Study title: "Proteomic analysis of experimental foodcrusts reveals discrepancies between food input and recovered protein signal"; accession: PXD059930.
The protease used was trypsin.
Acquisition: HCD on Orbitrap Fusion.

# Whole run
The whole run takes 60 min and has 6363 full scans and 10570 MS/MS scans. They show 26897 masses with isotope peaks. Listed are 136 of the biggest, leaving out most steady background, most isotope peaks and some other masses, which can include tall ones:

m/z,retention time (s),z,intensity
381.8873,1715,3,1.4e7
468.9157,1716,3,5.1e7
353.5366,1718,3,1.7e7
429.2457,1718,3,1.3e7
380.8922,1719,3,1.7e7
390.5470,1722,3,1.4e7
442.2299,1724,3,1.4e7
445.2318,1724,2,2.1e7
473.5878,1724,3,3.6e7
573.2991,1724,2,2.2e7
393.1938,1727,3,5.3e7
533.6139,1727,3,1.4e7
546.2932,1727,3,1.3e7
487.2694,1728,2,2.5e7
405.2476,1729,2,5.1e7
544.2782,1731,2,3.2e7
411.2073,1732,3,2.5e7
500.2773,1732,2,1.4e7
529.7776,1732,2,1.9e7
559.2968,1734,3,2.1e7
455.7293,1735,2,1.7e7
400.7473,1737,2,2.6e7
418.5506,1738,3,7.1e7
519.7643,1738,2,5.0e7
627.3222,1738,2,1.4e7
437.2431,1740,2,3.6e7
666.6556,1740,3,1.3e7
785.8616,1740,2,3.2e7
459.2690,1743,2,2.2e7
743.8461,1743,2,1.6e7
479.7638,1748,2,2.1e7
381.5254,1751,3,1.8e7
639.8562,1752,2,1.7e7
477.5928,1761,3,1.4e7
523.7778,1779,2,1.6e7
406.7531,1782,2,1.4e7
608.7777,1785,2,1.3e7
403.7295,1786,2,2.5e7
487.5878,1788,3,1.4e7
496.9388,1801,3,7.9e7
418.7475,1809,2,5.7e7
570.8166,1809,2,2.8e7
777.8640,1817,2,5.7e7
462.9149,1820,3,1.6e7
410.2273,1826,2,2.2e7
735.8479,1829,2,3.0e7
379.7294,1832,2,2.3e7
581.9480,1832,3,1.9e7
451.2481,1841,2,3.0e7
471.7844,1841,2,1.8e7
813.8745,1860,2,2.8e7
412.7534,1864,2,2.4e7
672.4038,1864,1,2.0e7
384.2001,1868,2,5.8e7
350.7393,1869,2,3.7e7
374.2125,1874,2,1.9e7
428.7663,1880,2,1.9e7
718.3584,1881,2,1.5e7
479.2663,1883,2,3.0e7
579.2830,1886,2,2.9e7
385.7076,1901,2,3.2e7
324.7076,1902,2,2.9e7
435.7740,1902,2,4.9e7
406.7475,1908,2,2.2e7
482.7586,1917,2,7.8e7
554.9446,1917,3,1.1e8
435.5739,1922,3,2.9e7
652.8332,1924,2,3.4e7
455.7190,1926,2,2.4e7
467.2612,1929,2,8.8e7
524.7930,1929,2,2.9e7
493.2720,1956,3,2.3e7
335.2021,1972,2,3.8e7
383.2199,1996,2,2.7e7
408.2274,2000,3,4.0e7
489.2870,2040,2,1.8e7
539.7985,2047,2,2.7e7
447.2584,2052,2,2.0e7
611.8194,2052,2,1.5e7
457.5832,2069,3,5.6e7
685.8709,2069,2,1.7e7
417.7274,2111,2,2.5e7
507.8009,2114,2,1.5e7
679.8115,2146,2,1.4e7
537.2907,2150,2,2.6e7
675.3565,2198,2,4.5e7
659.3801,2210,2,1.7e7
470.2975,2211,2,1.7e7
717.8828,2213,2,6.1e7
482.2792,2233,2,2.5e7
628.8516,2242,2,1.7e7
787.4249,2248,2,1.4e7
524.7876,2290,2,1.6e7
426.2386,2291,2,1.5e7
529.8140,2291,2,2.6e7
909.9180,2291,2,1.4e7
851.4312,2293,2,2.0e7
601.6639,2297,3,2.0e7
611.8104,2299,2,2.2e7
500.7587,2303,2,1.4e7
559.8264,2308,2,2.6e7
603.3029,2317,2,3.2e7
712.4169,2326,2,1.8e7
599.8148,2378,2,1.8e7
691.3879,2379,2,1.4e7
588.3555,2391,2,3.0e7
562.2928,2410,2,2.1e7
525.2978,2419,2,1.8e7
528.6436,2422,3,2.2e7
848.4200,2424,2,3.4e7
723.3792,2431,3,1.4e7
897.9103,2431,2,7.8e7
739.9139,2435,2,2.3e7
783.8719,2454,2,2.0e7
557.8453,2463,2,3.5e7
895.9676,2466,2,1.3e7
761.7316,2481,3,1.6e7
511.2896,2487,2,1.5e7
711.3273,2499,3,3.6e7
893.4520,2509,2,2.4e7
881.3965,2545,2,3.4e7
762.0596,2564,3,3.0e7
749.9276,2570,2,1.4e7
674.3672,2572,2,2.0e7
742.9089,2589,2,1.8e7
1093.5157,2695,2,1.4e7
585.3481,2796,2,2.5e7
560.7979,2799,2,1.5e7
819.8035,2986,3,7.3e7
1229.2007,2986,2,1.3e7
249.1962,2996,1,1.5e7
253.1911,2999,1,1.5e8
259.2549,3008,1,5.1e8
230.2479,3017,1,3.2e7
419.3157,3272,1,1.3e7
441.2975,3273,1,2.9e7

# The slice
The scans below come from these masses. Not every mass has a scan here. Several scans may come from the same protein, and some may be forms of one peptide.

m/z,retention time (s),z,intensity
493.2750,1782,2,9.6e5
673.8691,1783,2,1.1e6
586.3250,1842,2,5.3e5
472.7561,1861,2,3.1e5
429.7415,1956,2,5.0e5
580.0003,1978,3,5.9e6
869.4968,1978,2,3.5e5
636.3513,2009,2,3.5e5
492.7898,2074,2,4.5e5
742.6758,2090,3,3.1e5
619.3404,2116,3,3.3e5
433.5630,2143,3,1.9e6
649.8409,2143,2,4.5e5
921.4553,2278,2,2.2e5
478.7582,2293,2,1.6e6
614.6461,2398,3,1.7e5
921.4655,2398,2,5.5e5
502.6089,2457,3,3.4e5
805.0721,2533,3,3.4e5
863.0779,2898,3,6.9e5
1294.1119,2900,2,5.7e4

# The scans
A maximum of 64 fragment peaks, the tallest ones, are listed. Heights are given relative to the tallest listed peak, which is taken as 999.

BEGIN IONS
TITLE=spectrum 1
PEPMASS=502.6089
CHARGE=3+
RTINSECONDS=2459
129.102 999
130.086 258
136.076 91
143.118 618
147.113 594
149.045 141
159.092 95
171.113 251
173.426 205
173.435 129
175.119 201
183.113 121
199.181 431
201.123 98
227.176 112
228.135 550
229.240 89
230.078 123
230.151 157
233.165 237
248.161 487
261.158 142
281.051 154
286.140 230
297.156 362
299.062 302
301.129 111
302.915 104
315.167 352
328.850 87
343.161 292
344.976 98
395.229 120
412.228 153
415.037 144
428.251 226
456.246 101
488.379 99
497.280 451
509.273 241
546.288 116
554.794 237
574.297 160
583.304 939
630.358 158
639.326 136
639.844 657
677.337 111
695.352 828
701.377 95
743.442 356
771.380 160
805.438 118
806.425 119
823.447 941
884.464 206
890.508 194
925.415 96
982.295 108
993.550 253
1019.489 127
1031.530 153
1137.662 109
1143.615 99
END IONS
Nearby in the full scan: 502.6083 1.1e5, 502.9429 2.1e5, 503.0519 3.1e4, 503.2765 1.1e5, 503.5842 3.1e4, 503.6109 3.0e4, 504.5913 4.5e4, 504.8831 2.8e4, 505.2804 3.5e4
Candidate: GGLLGDGIKWNFTK
Estimated probability: 99%
Could also be: nothing close
Protein: Glutathione peroxidase (BVRB_5g123260, A0A0J8BD59)
Interpreted peaks:
* 129.10 = y1-H2O
* 130.09 = y1-NH3
* 143.12 = int(GL-CO)
* 147.11 = y1
* 159.09 = imm(W)
* 171.11 = int(GL)
* 199.18 = int(LL-CO)
* 227.18 = int(LL)
* 228.14 = b3
* 230.08 = int(GDG)
* 230.15 = y2-H2O
* 248.16 = y2
* 286.14 = int(LGD)
* 301.13 = int(WN)
* 343.16 = int(LGDG)
* 395.23 = y3
* 412.23 = y6^2
* 497.28 = y8^2
* 509.27 = y4
* 554.79 = y9^2
* 574.30 = y10-H2O^2
* 583.30 = y10^2
* 639.84 = y11^2
* 677.34 = y5-H2O
* 695.35 = y5
* 805.44 = y6-H2O
* 806.43 = y6-NH3
* 823.45 = y6
* 993.55 = y8

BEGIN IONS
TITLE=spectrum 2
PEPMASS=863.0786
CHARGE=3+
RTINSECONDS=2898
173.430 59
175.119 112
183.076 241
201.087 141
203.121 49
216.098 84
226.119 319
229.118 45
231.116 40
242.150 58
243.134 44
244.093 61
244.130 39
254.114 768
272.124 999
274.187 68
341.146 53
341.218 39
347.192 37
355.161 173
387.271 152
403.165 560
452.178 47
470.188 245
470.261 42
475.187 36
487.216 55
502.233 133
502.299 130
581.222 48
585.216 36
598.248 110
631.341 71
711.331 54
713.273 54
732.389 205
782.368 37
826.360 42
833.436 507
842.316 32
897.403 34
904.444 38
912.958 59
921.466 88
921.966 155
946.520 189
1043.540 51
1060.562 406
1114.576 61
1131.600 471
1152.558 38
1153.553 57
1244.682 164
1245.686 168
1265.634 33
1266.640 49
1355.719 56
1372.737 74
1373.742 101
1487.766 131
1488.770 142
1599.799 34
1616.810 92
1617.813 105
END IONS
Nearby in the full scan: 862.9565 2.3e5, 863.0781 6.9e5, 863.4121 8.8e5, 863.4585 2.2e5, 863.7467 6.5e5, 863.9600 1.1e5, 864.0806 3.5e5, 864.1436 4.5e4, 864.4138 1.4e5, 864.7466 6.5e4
Candidate: [+42.0106]-ASAMVEDPQEDQLANLTTEDIVR
Estimated probability: 99%
Could also be: nothing close
Protein: AAA+ ATPase domain-containing protein (BVRB_4g075850, A0A0J8FEH2)
Interpreted peaks:
* 175.12 = y1
* 183.08 = b2-H2O
* 201.09 = b2
* 203.12 = int(MV-CO)
* 216.10 = int(DQ-CO)
* 226.12 = int(PQ)
* 229.12 = int(VE)
* 231.12 = int(MV)
* 242.15 = int(QL)
* 244.09 = int(DQ)
* 244.13 = a3
* 254.11 = b3-H2O
* 272.12 = b3
* 274.19 = y2
* 341.15 = int(DPQ)
* 355.16 = int(PQE)
* 387.27 = y3
* 403.17 = b4
* 470.19 = int(EDPQ)
* 475.19 = int(MVED)
* 502.23 = b5
* 502.30 = y4
* 598.25 = int(PQEDQ)
* 631.34 = y5
* 711.33 = int(PQEDQL)
* 732.39 = y6
* 833.44 = y7
* 912.96 = y16-NH3^2
* 921.47 = y16^2
* 921.97 = y16^2 isotope
* 946.52 = y8
* 1043.54 = y9-NH3
* 1060.56 = y9
* 1114.58 = y10-NH3
* 1131.60 = y10
* 1244.68 = y11
* 1245.69 = y11 isotope
* 1355.72 = y12-NH3
* 1372.74 = y12
* 1373.74 = y12 isotope
* 1487.77 = y13
* 1488.77 = y13 isotope
* 1599.80 = y14-NH3
* 1616.81 = y14
* 1617.81 = y14 isotope

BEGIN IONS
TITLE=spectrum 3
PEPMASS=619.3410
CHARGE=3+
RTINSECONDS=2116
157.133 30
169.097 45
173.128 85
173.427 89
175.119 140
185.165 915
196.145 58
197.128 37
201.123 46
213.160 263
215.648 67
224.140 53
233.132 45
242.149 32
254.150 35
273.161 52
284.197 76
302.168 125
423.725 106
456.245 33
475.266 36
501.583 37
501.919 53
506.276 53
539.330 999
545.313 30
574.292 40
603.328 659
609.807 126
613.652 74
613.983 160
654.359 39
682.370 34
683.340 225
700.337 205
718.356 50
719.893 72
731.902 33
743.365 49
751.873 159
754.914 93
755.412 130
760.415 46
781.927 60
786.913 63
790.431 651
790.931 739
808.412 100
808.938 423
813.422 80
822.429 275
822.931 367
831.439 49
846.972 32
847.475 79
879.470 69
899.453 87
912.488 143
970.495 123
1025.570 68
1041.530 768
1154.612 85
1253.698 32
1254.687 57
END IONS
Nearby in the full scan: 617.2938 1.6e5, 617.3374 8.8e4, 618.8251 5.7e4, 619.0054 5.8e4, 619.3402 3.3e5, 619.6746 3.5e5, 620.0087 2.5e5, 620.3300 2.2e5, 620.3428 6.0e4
Candidate: VIAATNRADILDPALM[+15.9949]R
Estimated probability: 99%
Could also be: nothing close
Protein: AAA+ ATPase domain-containing protein (BVRB_4g075850, A0A0J8FEH2)
Interpreted peaks:
* 169.10 = int(PA)
* 175.12 = y1
* 185.17 = a2
* 213.16 = b2
* 284.20 = b3
* 302.17 = y5^2
* 506.28 = y4
* 539.33 = y5-CH4SO
* 603.33 = y5
* 654.36 = y6-CH4SO
* 718.36 = y6
* 754.91 = y14-CH4SO^2
* 755.41 = y14-CH4SO^2 isotope
* 786.91 = y14^2
* 790.43 = y15-CH4SO^2
* 790.93 = y15-CH4SO^2 isotope
* 813.42 = y7-H2O
* 822.43 = y15^2
* 822.93 = y15^2 isotope
* 831.44 = y7
* 912.49 = b9
* 1025.57 = b10

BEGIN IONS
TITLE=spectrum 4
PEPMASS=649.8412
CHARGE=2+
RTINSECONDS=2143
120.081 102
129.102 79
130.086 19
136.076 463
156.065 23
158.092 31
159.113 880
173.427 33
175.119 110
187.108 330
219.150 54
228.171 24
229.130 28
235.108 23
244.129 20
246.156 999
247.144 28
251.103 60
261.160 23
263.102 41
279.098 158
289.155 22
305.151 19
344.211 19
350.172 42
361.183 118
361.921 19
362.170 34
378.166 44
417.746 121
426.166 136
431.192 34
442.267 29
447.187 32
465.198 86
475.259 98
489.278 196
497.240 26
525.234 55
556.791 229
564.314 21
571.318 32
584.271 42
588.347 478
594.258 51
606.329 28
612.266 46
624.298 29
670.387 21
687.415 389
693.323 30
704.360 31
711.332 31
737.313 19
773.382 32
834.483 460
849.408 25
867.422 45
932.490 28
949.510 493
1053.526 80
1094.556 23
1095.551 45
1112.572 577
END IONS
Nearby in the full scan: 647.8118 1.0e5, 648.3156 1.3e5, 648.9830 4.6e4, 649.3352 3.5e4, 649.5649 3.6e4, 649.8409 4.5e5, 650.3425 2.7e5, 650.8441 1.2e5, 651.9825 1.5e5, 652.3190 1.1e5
Candidate: SVYDFVVKDAR
Estimated probability: 99%
Could also be: nothing close
Protein: Glutathione peroxidase (BVRB_5g123260, A0A0J8BD59)
Interpreted peaks:
* 120.08 = imm(F)
* 136.08 = imm(Y)
* 158.09 = y1-NH3
* 159.11 = a2
* 175.12 = y1
* 187.11 = b2
* 219.15 = int(FV-CO)
* 228.17 = int(VK)
* 229.13 = y2-NH3
* 235.11 = int(DF-CO)
* 244.13 = int(KD)
* 246.16 = y2
* 247.14 = int(FV)
* 251.10 = int(YD-CO)
* 263.10 = int(DF)
* 279.10 = int(YD)
* 344.21 = y6^2
* 350.17 = b3
* 361.18 = y3
* 362.17 = int(DFV)
* 378.17 = int(VYD)
* 417.75 = y7^2
* 426.17 = int(YDF)
* 442.27 = int(VVKD)
* 447.19 = b4-H2O
* 465.20 = b4
* 475.26 = y8^2
* 489.28 = y4
* 525.23 = int(VYDF)
* 556.79 = y9^2
* 571.32 = y5-NH3
* 584.27 = a5
* 588.35 = y5
* 594.26 = b5-H2O
* 606.33 = y10^2
* 612.27 = b5
* 670.39 = y6-NH3
* 687.42 = y6
* 693.32 = b6-H2O
* 711.33 = b6
* 834.48 = y7
* 932.49 = y8-NH3
* 949.51 = y8
* 1053.53 = b9
* 1094.56 = y9-H2O
* 1095.55 = y9-NH3
* 1112.57 = y9

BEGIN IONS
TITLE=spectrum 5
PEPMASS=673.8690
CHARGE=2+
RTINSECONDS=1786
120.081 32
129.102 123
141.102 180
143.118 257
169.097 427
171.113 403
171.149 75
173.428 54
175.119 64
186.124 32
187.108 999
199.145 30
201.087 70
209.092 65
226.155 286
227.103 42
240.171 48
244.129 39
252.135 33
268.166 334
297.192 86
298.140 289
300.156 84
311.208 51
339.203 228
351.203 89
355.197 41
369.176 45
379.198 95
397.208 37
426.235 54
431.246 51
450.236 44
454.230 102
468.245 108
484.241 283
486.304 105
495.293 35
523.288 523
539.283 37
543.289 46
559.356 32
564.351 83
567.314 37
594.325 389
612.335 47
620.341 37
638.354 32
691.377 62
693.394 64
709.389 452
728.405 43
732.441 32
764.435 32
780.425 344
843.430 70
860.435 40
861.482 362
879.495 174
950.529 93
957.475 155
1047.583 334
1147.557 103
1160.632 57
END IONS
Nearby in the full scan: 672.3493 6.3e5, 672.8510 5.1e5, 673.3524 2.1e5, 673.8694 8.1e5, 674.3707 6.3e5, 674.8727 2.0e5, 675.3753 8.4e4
Candidate: VAEPAVAPKPAEPA
Estimated probability: 99%
Could also be: nothing close
Protein: Large ribosomal subunit protein eL19 domain-containing protein (BVRB_4g076150, A0A0J8CQH5)
Interpreted peaks:
* 143.12 = a2
* 169.10 = y2-H2O
* 171.11 = b2
* 187.11 = y2
* 201.09 = int(AE)
* 209.09 = int(EP-H2O)
* 226.16 = int(PK)
* 227.10 = int(EP)
* 268.17 = int(PAV)
* 297.19 = int(APK)
* 298.14 = y3-H2O
* 300.16 = b3
* 339.20 = int(PAVA)
* 355.20 = y7^2
* 369.18 = y4-H2O
* 379.20 = b4-H2O
* 397.21 = b4
* 426.24 = int(KPAE)
* 431.25 = y9-H2O^2
* 450.24 = b5-H2O
* 468.25 = b5
* 484.24 = y5
* 523.29 = int(PKPAE)
* 564.35 = int(PAVAPK)
* 567.31 = b6
* 594.33 = y6-H2O
* 612.34 = y6
* 620.34 = b7-H2O
* 638.35 = b7
* 691.38 = y7-H2O
* 709.39 = y7
* 780.43 = y8
* 861.48 = y9-H2O
* 879.50 = y9
* 950.53 = y10
* 1047.58 = y11
* 1160.63 = b12

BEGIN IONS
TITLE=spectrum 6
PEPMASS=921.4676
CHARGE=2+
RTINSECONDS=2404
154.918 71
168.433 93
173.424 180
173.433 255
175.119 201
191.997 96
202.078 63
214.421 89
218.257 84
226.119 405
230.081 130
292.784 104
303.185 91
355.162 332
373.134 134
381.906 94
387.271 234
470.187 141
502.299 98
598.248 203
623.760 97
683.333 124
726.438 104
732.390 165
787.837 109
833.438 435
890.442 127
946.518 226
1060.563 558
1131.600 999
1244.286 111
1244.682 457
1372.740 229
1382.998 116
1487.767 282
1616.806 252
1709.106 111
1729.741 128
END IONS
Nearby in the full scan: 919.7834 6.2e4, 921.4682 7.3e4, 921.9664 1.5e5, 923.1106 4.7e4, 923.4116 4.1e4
Against scan 2, this peptide measures about 745.29 Da lighter. The peaks in common include that scan's y7, y8, y9, y10, y11, y12, y13 and y14.
Candidate: PQEDQLANLTTEDIVR
Estimated probability: 99%
Could also be: nothing close
Protein: AAA+ ATPase domain-containing protein (BVRB_4g075850, A0A0J8FEH2)
Interpreted peaks:
* 175.12 = y1
* 226.12 = b2
* 355.16 = b3
* 373.13 = int(QED)
* 387.27 = y3
* 470.19 = b4
* 502.30 = y4
* 598.25 = b5
* 732.39 = y6
* 833.44 = y7
* 946.52 = y8
* 1060.56 = y9
* 1131.60 = y10
* 1244.68 = y11
* 1372.74 = y12
* 1487.77 = y13
* 1616.81 = y14

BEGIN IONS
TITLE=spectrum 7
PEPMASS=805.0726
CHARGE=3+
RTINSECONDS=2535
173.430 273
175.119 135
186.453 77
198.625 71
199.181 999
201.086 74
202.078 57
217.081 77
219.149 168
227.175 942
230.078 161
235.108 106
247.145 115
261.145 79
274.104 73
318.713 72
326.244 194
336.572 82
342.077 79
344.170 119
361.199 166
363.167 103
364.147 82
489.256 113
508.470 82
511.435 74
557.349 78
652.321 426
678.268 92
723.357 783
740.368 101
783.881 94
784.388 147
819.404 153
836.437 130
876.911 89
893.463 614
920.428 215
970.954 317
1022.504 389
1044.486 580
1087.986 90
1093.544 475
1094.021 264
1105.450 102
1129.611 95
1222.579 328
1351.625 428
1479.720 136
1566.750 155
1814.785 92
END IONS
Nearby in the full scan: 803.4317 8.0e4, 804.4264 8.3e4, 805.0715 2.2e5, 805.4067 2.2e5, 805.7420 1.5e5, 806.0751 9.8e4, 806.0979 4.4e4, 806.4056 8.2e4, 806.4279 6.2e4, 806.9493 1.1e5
Candidate: LLVFTSDASKEEAEGIAYQWR
Estimated probability: 99%
Could also be: nothing close
Protein: PI-PLC X domain-containing protein (BVRB_008640, A0A0J8B330)
Interpreted peaks:
* 175.12 = y1
* 199.18 = a2
* 201.09 = int(EA)
* 219.15 = int(VF-CO)
* 227.18 = b2
* 235.11 = int(AY)
* 247.15 = int(VF)
* 274.10 = int(SDA)
* 326.24 = b3
* 344.17 = y2-NH3
* 361.20 = y2
* 363.17 = int(AYQ)
* 489.26 = y3
* 652.32 = y4
* 723.36 = y5
* 740.37 = y12^2
* 783.88 = y13^2
* 784.39 = y13^2 isotope
* 819.40 = y14^2
* 836.44 = y6
* 876.91 = y15^2
* 893.46 = y7
* 920.43 = y16^2
* 970.95 = y17^2
* 1022.50 = y8
* 1044.49 = y18^2
* 1093.54 = y9
* 1094.02 = y19^2
* 1222.58 = y10
* 1351.63 = y11
* 1479.72 = y12
* 1566.75 = y13

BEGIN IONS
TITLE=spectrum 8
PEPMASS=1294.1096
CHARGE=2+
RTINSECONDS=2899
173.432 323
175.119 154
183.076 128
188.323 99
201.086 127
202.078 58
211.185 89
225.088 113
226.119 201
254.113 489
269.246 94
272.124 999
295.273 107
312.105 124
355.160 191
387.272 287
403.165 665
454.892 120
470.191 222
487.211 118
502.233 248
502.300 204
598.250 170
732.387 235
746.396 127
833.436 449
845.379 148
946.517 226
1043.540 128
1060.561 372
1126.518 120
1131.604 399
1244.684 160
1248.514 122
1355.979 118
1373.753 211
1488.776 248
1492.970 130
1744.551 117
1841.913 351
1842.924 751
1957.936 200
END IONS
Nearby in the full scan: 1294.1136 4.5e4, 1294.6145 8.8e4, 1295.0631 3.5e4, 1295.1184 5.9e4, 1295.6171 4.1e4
The same neutral mass as scan 2, in a different charge state and at about the same time. The peaks in common include scan 2's y3, y4, y6, y7, y8, y9, y10 and y11.
Candidate: [+42.0106]-ASAMVEDPQEDQLANLTTEDIVR
Estimated probability: 99%
Could also be: nothing close
Protein: AAA+ ATPase domain-containing protein (BVRB_4g075850, A0A0J8FEH2)
Interpreted peaks:
* 175.12 = y1
* 183.08 = b2-H2O
* 201.09 = b2
* 226.12 = int(PQ)
* 254.11 = b3-H2O
* 272.12 = b3
* 355.16 = int(PQE)
* 387.27 = y3
* 403.17 = b4
* 470.19 = int(EDPQ)
* 502.23 = b5
* 502.30 = y4
* 598.25 = int(PQEDQ)
* 732.39 = y6
* 833.44 = y7
* 946.52 = y8
* 1043.54 = y9-NH3
* 1060.56 = y9
* 1131.60 = y10
* 1244.68 = y11
* 1841.91 = y16
* 1842.92 = y16 isotope

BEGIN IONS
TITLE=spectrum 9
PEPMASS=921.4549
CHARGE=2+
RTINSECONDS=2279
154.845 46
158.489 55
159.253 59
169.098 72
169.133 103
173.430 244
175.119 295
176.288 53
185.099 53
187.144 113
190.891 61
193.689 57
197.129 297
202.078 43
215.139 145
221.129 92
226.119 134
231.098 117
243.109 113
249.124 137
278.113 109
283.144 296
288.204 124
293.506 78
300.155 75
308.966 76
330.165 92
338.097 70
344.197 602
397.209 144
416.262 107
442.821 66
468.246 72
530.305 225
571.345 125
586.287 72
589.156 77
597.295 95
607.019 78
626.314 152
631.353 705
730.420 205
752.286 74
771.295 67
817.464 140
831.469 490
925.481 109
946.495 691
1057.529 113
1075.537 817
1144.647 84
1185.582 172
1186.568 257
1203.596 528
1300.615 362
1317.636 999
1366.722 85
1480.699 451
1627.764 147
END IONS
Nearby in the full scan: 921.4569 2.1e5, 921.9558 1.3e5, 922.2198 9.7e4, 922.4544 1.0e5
Candidate: ITFYNQEDTVTNQLR
Estimated probability: 99%
Could also be: nothing close
Protein: PI-PLC X domain-containing protein (BVRB_008640, A0A0J8B330)
Interpreted peaks:
* 175.12 = y1
* 187.14 = a2
* 197.13 = b2-H2O
* 215.14 = b2
* 221.13 = int(TF-CO)
* 243.11 = int(NQ)
* 249.12 = int(TF)
* 278.11 = int(YN)
* 288.20 = y2
* 344.20 = b3-H2O
* 416.26 = y3
* 530.31 = y4
* 631.35 = y5
* 730.42 = y6
* 831.47 = y7
* 946.50 = y8
* 1057.53 = y9-H2O
* 1075.54 = y9
* 1185.58 = y10-H2O
* 1186.57 = y10-NH3
* 1203.60 = y10
* 1300.62 = y11-NH3
* 1317.64 = y11
* 1480.70 = y12
* 1627.76 = y13

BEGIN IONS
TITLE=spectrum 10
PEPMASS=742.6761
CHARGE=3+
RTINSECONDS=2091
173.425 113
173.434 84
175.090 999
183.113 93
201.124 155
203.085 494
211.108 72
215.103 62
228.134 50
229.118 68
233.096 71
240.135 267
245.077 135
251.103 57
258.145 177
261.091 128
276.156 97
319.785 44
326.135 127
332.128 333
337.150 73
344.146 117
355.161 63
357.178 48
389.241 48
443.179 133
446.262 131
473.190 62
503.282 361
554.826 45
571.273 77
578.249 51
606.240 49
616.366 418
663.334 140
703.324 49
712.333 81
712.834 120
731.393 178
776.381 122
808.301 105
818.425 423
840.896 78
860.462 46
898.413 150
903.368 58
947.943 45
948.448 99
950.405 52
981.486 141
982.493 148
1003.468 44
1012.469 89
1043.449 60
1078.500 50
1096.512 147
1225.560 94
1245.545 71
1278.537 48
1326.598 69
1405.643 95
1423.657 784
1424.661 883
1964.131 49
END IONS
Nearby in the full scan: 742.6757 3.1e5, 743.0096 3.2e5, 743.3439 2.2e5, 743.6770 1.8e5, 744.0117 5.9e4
Candidate: AMEVDEKPTEDYSDIGGLEK
Estimated probability: 99%
Could also be: nothing close
Protein: AAA+ ATPase domain-containing protein (BVRB_4g075850, A0A0J8FEH2)
Interpreted peaks:
* 175.09 = a2
* 201.12 = int(EV-CO)
* 203.09 = b2
* 211.11 = int(EV-H2O)
* 215.10 = int(VD)
* 228.13 = int(IGG)
* 229.12 = int(EV)
* 233.10 = int(ME-CO)
* 245.08 = int(DE)
* 251.10 = int(YS)
* 258.15 = y2-H2O
* 261.09 = int(ME)
* 276.16 = y2
* 326.14 = int(EVD-H2O)
* 332.13 = b3
* 344.15 = int(EVD)
* 357.18 = int(GGLE)
* 389.24 = y3
* 443.18 = int(PTED)
* 446.26 = y4
* 473.19 = int(EVDE)
* 503.28 = y5
* 606.24 = int(PTEDY)
* 616.37 = y6
* 703.32 = y13-H2O^2
* 712.33 = y13^2
* 712.83 = y13^2 isotope
* 731.39 = y7
* 776.38 = y14^2
* 818.43 = y8
* 840.90 = y15^2
* 898.41 = y16^2
* 947.94 = y17^2
* 948.45 = y17^2 isotope
* 981.49 = y9
* 982.49 = y9 isotope
* 1003.47 = y18-H2O^2
* 1012.47 = y18^2
* 1078.50 = y10-H2O
* 1096.51 = y10
* 1225.56 = y11
* 1326.60 = y12
* 1405.64 = y13-H2O
* 1423.66 = y13
* 1424.66 = y13 isotope

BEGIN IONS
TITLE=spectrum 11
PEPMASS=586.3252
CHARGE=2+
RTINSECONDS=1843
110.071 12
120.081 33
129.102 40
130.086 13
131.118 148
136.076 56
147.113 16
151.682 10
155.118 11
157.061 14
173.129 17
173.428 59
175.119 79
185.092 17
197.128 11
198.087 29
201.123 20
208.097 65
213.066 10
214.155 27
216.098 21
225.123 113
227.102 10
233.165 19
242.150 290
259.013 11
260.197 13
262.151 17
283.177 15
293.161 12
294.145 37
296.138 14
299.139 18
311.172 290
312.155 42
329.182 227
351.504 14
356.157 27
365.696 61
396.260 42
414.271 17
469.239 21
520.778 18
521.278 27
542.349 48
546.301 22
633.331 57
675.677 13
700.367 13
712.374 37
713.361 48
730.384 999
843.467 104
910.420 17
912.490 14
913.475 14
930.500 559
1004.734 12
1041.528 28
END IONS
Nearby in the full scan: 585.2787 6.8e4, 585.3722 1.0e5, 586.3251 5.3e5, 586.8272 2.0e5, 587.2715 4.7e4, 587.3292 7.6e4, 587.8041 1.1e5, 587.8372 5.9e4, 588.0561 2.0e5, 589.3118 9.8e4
Candidate: LQSLPSGNISR
Estimated probability: 99%
Could also be: nothing close
Protein: Phytochrome (E2DMZ9)
Interpreted peaks:
* 173.13 = int(SL-CO)
* 175.12 = y1
* 185.09 = int(PS)
* 198.09 = int(QS-H2O)
* 201.12 = int(SL)
* 214.16 = a2
* 216.10 = int(QS)
* 225.12 = b2-NH3
* 242.15 = b2
* 262.15 = y2
* 311.17 = b3-H2O
* 312.16 = b3-NH3
* 329.18 = b3
* 356.16 = int(PSGN)
* 365.70 = y7^2
* 469.24 = int(PSGNI)
* 520.78 = y10-H2O^2
* 546.30 = y5
* 633.33 = y6
* 712.37 = y7-H2O
* 713.36 = y7-NH3
* 730.38 = y7
* 843.47 = y8
* 912.49 = y9-H2O
* 913.48 = y9-NH3
* 930.50 = y9
* 1041.53 = y10-NH3

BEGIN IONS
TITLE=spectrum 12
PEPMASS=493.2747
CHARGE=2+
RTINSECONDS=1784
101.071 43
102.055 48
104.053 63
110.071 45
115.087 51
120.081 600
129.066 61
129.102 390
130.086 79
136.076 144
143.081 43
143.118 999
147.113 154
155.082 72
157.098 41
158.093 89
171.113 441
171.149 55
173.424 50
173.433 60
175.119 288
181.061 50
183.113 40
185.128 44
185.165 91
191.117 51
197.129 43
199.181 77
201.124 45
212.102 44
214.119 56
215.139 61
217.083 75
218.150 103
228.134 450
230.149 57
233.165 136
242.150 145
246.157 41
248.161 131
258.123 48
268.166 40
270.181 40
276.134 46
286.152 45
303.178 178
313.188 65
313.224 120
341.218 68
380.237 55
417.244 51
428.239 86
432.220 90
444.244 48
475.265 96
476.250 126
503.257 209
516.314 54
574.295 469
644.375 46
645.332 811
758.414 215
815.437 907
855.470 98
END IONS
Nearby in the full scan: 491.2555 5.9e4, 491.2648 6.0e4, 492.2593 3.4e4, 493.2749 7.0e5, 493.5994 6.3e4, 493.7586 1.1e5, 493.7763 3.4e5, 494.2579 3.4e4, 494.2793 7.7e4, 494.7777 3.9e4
Candidate: AVAVAAAADAR
Estimated probability: 98%
Could also be: nothing close
Protein: Elongation factor for RNA polymerase II 2 (ELL2, A0AAA9S4Z5, Bos taurus)
Interpreted peaks:
* 115.09 = int(AA-CO)
* 143.08 = int(AA)
* 143.12 = a2
* 158.09 = y1-NH3
* 171.11 = b2
* 175.12 = y1
* 214.12 = int(AAA)
* 242.15 = b3
* 246.16 = y2
* 270.18 = int(VAV)
* 313.19 = int(AVAA)
* 313.22 = a4
* 341.22 = b4
* 432.22 = y4
* 503.26 = y5
* 574.30 = y6
* 645.33 = y7
* 815.44 = y9

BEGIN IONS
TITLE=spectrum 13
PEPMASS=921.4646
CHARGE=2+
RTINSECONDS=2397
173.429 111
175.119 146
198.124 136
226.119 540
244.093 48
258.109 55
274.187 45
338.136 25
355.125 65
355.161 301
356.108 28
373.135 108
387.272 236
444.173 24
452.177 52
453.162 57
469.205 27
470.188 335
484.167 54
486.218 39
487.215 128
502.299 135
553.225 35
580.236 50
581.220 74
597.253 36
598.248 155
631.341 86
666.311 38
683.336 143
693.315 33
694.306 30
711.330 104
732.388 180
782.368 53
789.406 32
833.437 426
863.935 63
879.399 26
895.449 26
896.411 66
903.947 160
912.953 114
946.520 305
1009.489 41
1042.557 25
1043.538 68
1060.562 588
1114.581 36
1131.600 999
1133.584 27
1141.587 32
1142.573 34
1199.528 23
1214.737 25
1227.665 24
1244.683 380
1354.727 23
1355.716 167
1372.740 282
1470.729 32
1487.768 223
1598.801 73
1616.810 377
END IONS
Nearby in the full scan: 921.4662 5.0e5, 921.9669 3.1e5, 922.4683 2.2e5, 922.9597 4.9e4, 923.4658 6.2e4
Same precursor as scan 6 and at about the same time. Shared peaks include that scan's y7, y8, y9, y10, y11, y12, y13 and y14.
Candidate: PQEDQLANLTTEDIVR
Estimated probability: 99%
Could also be: nothing close
Protein: AAA+ ATPase domain-containing protein (BVRB_4g075850, A0A0J8FEH2)
Interpreted peaks:
* 175.12 = y1
* 198.12 = a2
* 226.12 = b2
* 244.09 = int(DQ)
* 258.11 = int(QE)
* 274.19 = y2
* 338.14 = b3-NH3
* 355.13 = int(QED-H2O)
* 355.16 = b3
* 373.14 = int(QED)
* 387.27 = y3
* 452.18 = b4-H2O
* 453.16 = b4-NH3
* 470.19 = b4
* 486.22 = int(EDQL)
* 502.30 = y4
* 580.24 = b5-H2O
* 581.22 = b5-NH3
* 598.25 = b5
* 631.34 = y5
* 683.34 = a6
* 693.32 = b6-H2O
* 694.31 = b6-NH3
* 711.33 = b6
* 732.39 = y6
* 782.37 = b7
* 833.44 = y7
* 863.94 = y15-H2O^2
* 896.41 = b8
* 912.95 = precursor-NH3^2
* 946.52 = y8
* 1009.49 = b9
* 1042.56 = y9-H2O
* 1043.54 = y9-NH3
* 1060.56 = y9
* 1114.58 = y10-NH3
* 1131.60 = y10
* 1227.67 = y11-NH3
* 1244.68 = y11
* 1354.73 = y12-H2O
* 1355.72 = y12-NH3
* 1372.74 = y12
* 1487.77 = y13
* 1598.80 = y14-H2O
* 1616.81 = y14

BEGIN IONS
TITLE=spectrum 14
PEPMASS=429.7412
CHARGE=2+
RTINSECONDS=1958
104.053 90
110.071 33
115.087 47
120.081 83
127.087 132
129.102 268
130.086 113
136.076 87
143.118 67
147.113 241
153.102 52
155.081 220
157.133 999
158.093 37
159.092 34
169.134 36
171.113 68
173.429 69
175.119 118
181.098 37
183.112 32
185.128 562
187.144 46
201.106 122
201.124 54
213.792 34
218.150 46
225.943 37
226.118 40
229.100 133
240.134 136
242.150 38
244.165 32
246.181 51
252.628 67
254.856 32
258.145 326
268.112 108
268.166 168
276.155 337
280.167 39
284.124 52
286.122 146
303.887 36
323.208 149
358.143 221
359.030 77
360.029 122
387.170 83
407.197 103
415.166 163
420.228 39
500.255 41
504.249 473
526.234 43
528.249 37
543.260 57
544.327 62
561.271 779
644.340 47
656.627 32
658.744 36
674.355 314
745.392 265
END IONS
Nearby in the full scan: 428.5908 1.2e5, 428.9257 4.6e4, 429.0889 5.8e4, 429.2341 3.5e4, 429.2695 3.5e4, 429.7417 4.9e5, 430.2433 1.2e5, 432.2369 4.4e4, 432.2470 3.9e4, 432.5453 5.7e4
Candidate: LALGPMEK
Estimated probability: 99%
Could also be: nothing close
Protein: Large ribosomal subunit protein eL19 domain-containing protein (BVRB_4g076150, A0A0J8CQH5)
Interpreted peaks:
* 104.05 = imm(M)
* 127.09 = int(GP-CO)
* 129.10 = y1-H2O
* 130.09 = y1-NH3
* 143.12 = int(LG-CO)
* 147.11 = y1
* 155.08 = int(GP)
* 157.13 = a2
* 171.11 = int(LG)
* 185.13 = b2
* 201.11 = int(PM-CO)
* 229.10 = int(PM)
* 242.15 = int(ALG)
* 252.63 = y4^2
* 258.15 = y2-H2O
* 268.17 = int(LGP)
* 276.16 = y2
* 286.12 = int(GPM)
* 358.14 = int(PME)
* 407.20 = y3
* 415.17 = int(GPME)
* 504.25 = y4
* 543.26 = y5-H2O
* 561.27 = y5
* 674.36 = y6
* 745.39 = y7

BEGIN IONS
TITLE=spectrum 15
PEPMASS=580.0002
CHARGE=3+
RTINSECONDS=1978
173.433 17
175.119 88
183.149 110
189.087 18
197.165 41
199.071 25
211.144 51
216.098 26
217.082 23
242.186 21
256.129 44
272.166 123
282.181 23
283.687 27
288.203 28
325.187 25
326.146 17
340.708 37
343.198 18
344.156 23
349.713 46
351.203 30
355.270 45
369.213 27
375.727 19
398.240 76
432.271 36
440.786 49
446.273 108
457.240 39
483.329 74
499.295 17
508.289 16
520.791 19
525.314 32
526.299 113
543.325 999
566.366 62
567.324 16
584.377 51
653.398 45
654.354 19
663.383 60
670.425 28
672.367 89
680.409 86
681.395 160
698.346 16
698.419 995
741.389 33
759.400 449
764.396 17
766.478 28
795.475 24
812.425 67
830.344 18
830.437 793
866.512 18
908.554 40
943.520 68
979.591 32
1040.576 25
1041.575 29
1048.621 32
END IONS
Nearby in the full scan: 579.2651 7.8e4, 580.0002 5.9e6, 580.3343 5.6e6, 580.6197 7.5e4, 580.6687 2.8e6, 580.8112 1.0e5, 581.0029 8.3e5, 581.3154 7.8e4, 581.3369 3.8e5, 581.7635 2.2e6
Candidate: KLIGATNPLASEPGTIR
Estimated probability: 85%
Could also be: KIIGATNPLASEPGTIR (confidence 10%)
The sequence fits with Ile and with Leu.
Interpreted peaks (best match):
* 175.12 = y1
* 183.15 = int(PL-CO)
* 189.09 = int(SE-CO)
* 199.07 = int(SE-H2O)
* 211.14 = int(PL)
* 216.10 = int(TN)
* 217.08 = int(SE)
* 242.19 = b2
* 256.13 = int(PGT)
* 272.17 = y5^2
* 282.18 = int(PLA)
* 283.69 = b6-H2O^2
* 288.20 = y2
* 325.19 = int(NPL)
* 340.71 = b7-H2O^2
* 343.20 = int(IGAT)
* 344.16 = int(GATN)
* 349.71 = b7^2
* 355.27 = b3
* 369.21 = int(PLAS)
* 398.24 = b8^2
* 446.27 = y4
* 483.33 = b5
* 520.79 = y10^2
* 525.31 = y5-H2O
* 526.30 = y5-NH3
* 543.33 = y5
* 566.37 = b6-H2O
* 584.38 = b6
* 654.35 = y6-H2O
* 670.43 = a7
* 672.37 = y6
* 680.41 = b7-H2O
* 681.40 = b7-NH3
* 698.42 = b7
* 741.39 = y7-H2O
* 759.40 = y7
* 795.48 = b8
* 812.43 = y8-H2O
* 830.44 = y8
* 908.55 = b9
* 943.52 = y9
* 979.59 = b10
* 1040.58 = y10
* 1041.58 = y10 isotope
* 1048.62 = b11-H2O

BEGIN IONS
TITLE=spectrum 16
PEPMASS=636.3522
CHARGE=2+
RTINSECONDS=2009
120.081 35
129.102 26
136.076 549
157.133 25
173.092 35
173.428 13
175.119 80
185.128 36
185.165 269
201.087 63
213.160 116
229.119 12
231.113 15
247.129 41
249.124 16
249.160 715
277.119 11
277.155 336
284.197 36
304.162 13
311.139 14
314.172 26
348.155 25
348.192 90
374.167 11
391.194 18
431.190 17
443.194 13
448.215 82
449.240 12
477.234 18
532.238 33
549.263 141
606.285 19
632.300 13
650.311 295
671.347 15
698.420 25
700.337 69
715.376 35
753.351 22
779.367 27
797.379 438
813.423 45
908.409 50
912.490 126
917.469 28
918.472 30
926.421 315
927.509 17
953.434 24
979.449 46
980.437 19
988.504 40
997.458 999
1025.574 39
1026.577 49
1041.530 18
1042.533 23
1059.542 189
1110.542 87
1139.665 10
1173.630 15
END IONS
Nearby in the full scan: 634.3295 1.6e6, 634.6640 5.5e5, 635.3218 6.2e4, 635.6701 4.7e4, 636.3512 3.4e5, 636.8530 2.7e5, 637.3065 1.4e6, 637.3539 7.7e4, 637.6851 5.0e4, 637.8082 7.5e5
Relative to scan 3, this peptide measures about 584.31 Da lighter. Shared peaks include that scan's b2, b3, b9 and b10. Moved by the same mass: that scan's y7 to 247.13 (y2 here).
Candidate: VIAATNRADILD
Estimated probability: 70%
Could also be: nothing close
Protein: AAA+ ATPase domain-containing protein (BVRB_4g075850, A0A0J8FEH2), if the peptide is right
Interpreted peaks:
* 185.17 = a2
* 213.16 = b2
* 229.12 = y2-H2O
* 247.13 = y2
* 284.20 = b3
* 912.49 = b9
* 917.47 = y8
* 918.47 = y8 isotope
* 988.50 = y9
* 1025.57 = b10
* 1026.58 = b10 isotope
* 1041.53 = y10-H2O
* 1042.53 = y10-H2O isotope
* 1059.54 = y10

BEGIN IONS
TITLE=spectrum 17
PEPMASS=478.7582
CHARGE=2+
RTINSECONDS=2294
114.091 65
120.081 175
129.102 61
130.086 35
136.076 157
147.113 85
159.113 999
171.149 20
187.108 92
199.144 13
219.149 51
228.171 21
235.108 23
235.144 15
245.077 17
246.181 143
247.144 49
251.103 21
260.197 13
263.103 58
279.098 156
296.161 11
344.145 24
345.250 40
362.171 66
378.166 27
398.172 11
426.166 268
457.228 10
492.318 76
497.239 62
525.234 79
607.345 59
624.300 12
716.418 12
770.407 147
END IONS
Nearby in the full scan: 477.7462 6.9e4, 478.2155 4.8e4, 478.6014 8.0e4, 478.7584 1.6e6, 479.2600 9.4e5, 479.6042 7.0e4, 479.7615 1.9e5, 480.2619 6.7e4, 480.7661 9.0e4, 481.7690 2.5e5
Relative to scan 4, this peptide measures about 342.17 Da lighter. Recurring here: scan 4's b2. Moved by the same mass: that scan's y4 to 147.11 (y1 here), y5 to 246.18 (y2 here), y6 to 345.25 (y3 here), y7 to 492.32 (y4 here), y8 to 607.35 (y5 here).
Candidate: SVYDFVVK
Estimated probability: 98%
Could also be: nothing close
Protein: Glutathione peroxidase (BVRB_5g123260, A0A0J8BD59)
Interpreted peaks:
* 120.08 = imm(F)
* 129.10 = y1-H2O
* 130.09 = y1-NH3
* 136.08 = imm(Y)
* 147.11 = y1
* 159.11 = a2
* 171.15 = int(VV-CO)
* 187.11 = b2
* 199.14 = int(VV)
* 219.15 = int(FV-CO)
* 228.17 = y2-H2O
* 235.11 = int(DF-CO)
* 246.18 = y2
* 247.14 = int(FV)
* 251.10 = int(YD-CO)
* 263.10 = int(DF)
* 279.10 = int(YD)
* 345.25 = y3
* 362.17 = int(DFV)
* 378.17 = int(VYD)
* 426.17 = int(YDF)
* 492.32 = y4
* 525.23 = int(VYDF)
* 607.35 = y5
* 770.41 = y6

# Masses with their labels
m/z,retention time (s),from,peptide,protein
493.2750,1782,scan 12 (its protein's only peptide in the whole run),AVAVAAAADAR,ELL2 (rests on one peptide)
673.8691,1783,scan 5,VAEPAVAPKPAEPA,Large ribosomal subunit protein eL19 domain-containing protein (A0A0J8CQH5)
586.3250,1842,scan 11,LQSLPSGNISR,Phytochrome (E2DMZ9)
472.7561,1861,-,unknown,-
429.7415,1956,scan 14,LALGPMEK,Large ribosomal subunit protein eL19 domain-containing protein (A0A0J8CQH5)
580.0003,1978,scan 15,KLIGATNPLASEPGTIR,-
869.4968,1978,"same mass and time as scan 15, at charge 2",KLIGATNPLASEPGTIR,-
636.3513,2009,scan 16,VIAATNRADILD (uncertain),"AAA+ ATPase domain-containing protein (A0A0J8FEH2), if the peptide is right"
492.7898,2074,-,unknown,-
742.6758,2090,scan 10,AMEVDEKPTEDYSDIGGLEK,AAA+ ATPase domain-containing protein (A0A0J8FEH2)
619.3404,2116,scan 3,VIAATNRADILDPALM[+15.9949]R,AAA+ ATPase domain-containing protein (A0A0J8FEH2)
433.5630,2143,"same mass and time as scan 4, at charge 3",SVYDFVVKDAR,Glutathione peroxidase (A0A0J8BD59)
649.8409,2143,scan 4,SVYDFVVKDAR,Glutathione peroxidase (A0A0J8BD59)
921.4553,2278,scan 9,ITFYNQEDTVTNQLR,PI-PLC X domain-containing protein (A0A0J8B330)
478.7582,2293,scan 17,SVYDFVVK,Glutathione peroxidase (A0A0J8BD59)
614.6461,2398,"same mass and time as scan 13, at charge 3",PQEDQLANLTTEDIVR,AAA+ ATPase domain-containing protein (A0A0J8FEH2)
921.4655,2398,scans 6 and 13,PQEDQLANLTTEDIVR,AAA+ ATPase domain-containing protein (A0A0J8FEH2)
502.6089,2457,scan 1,GGLLGDGIKWNFTK,Glutathione peroxidase (A0A0J8BD59)
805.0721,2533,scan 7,LLVFTSDASKEEAEGIAYQWR,PI-PLC X domain-containing protein (A0A0J8B330)
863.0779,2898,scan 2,[+42.0106]-ASAMVEDPQEDQLANLTTEDIVR,AAA+ ATPase domain-containing protein (A0A0J8FEH2)
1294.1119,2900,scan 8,[+42.0106]-ASAMVEDPQEDQLANLTTEDIVR,AAA+ ATPase domain-containing protein (A0A0J8FEH2)

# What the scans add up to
- Scans 1, 4 and 17: 3 peptides of Glutathione peroxidase (BVRB_5g123260, A0A0J8BD59). These scans cover residues 11-21 and 124-137 of its 170 residues.
- Scans 2, 3, 6, 8, 10 and 13: 4 peptides of AAA+ ATPase domain-containing protein (BVRB_4g075850, A0A0J8FEH2). These scans cover residues 2-24, 156-175 and 310-326 of its 421 residues. Scan 16 may belong here too.
- Scans 5 and 14: 2 peptides of Large ribosomal subunit protein eL19 domain-containing protein (BVRB_4g076150, A0A0J8CQH5). These scans cover residues 181-188 and 194-207 of its 218 residues.
- Scans 7 and 9: 2 peptides of PI-PLC X domain-containing protein (BVRB_008640, A0A0J8B330). These scans cover residues 107-121 and 229-249 of its 421 residues.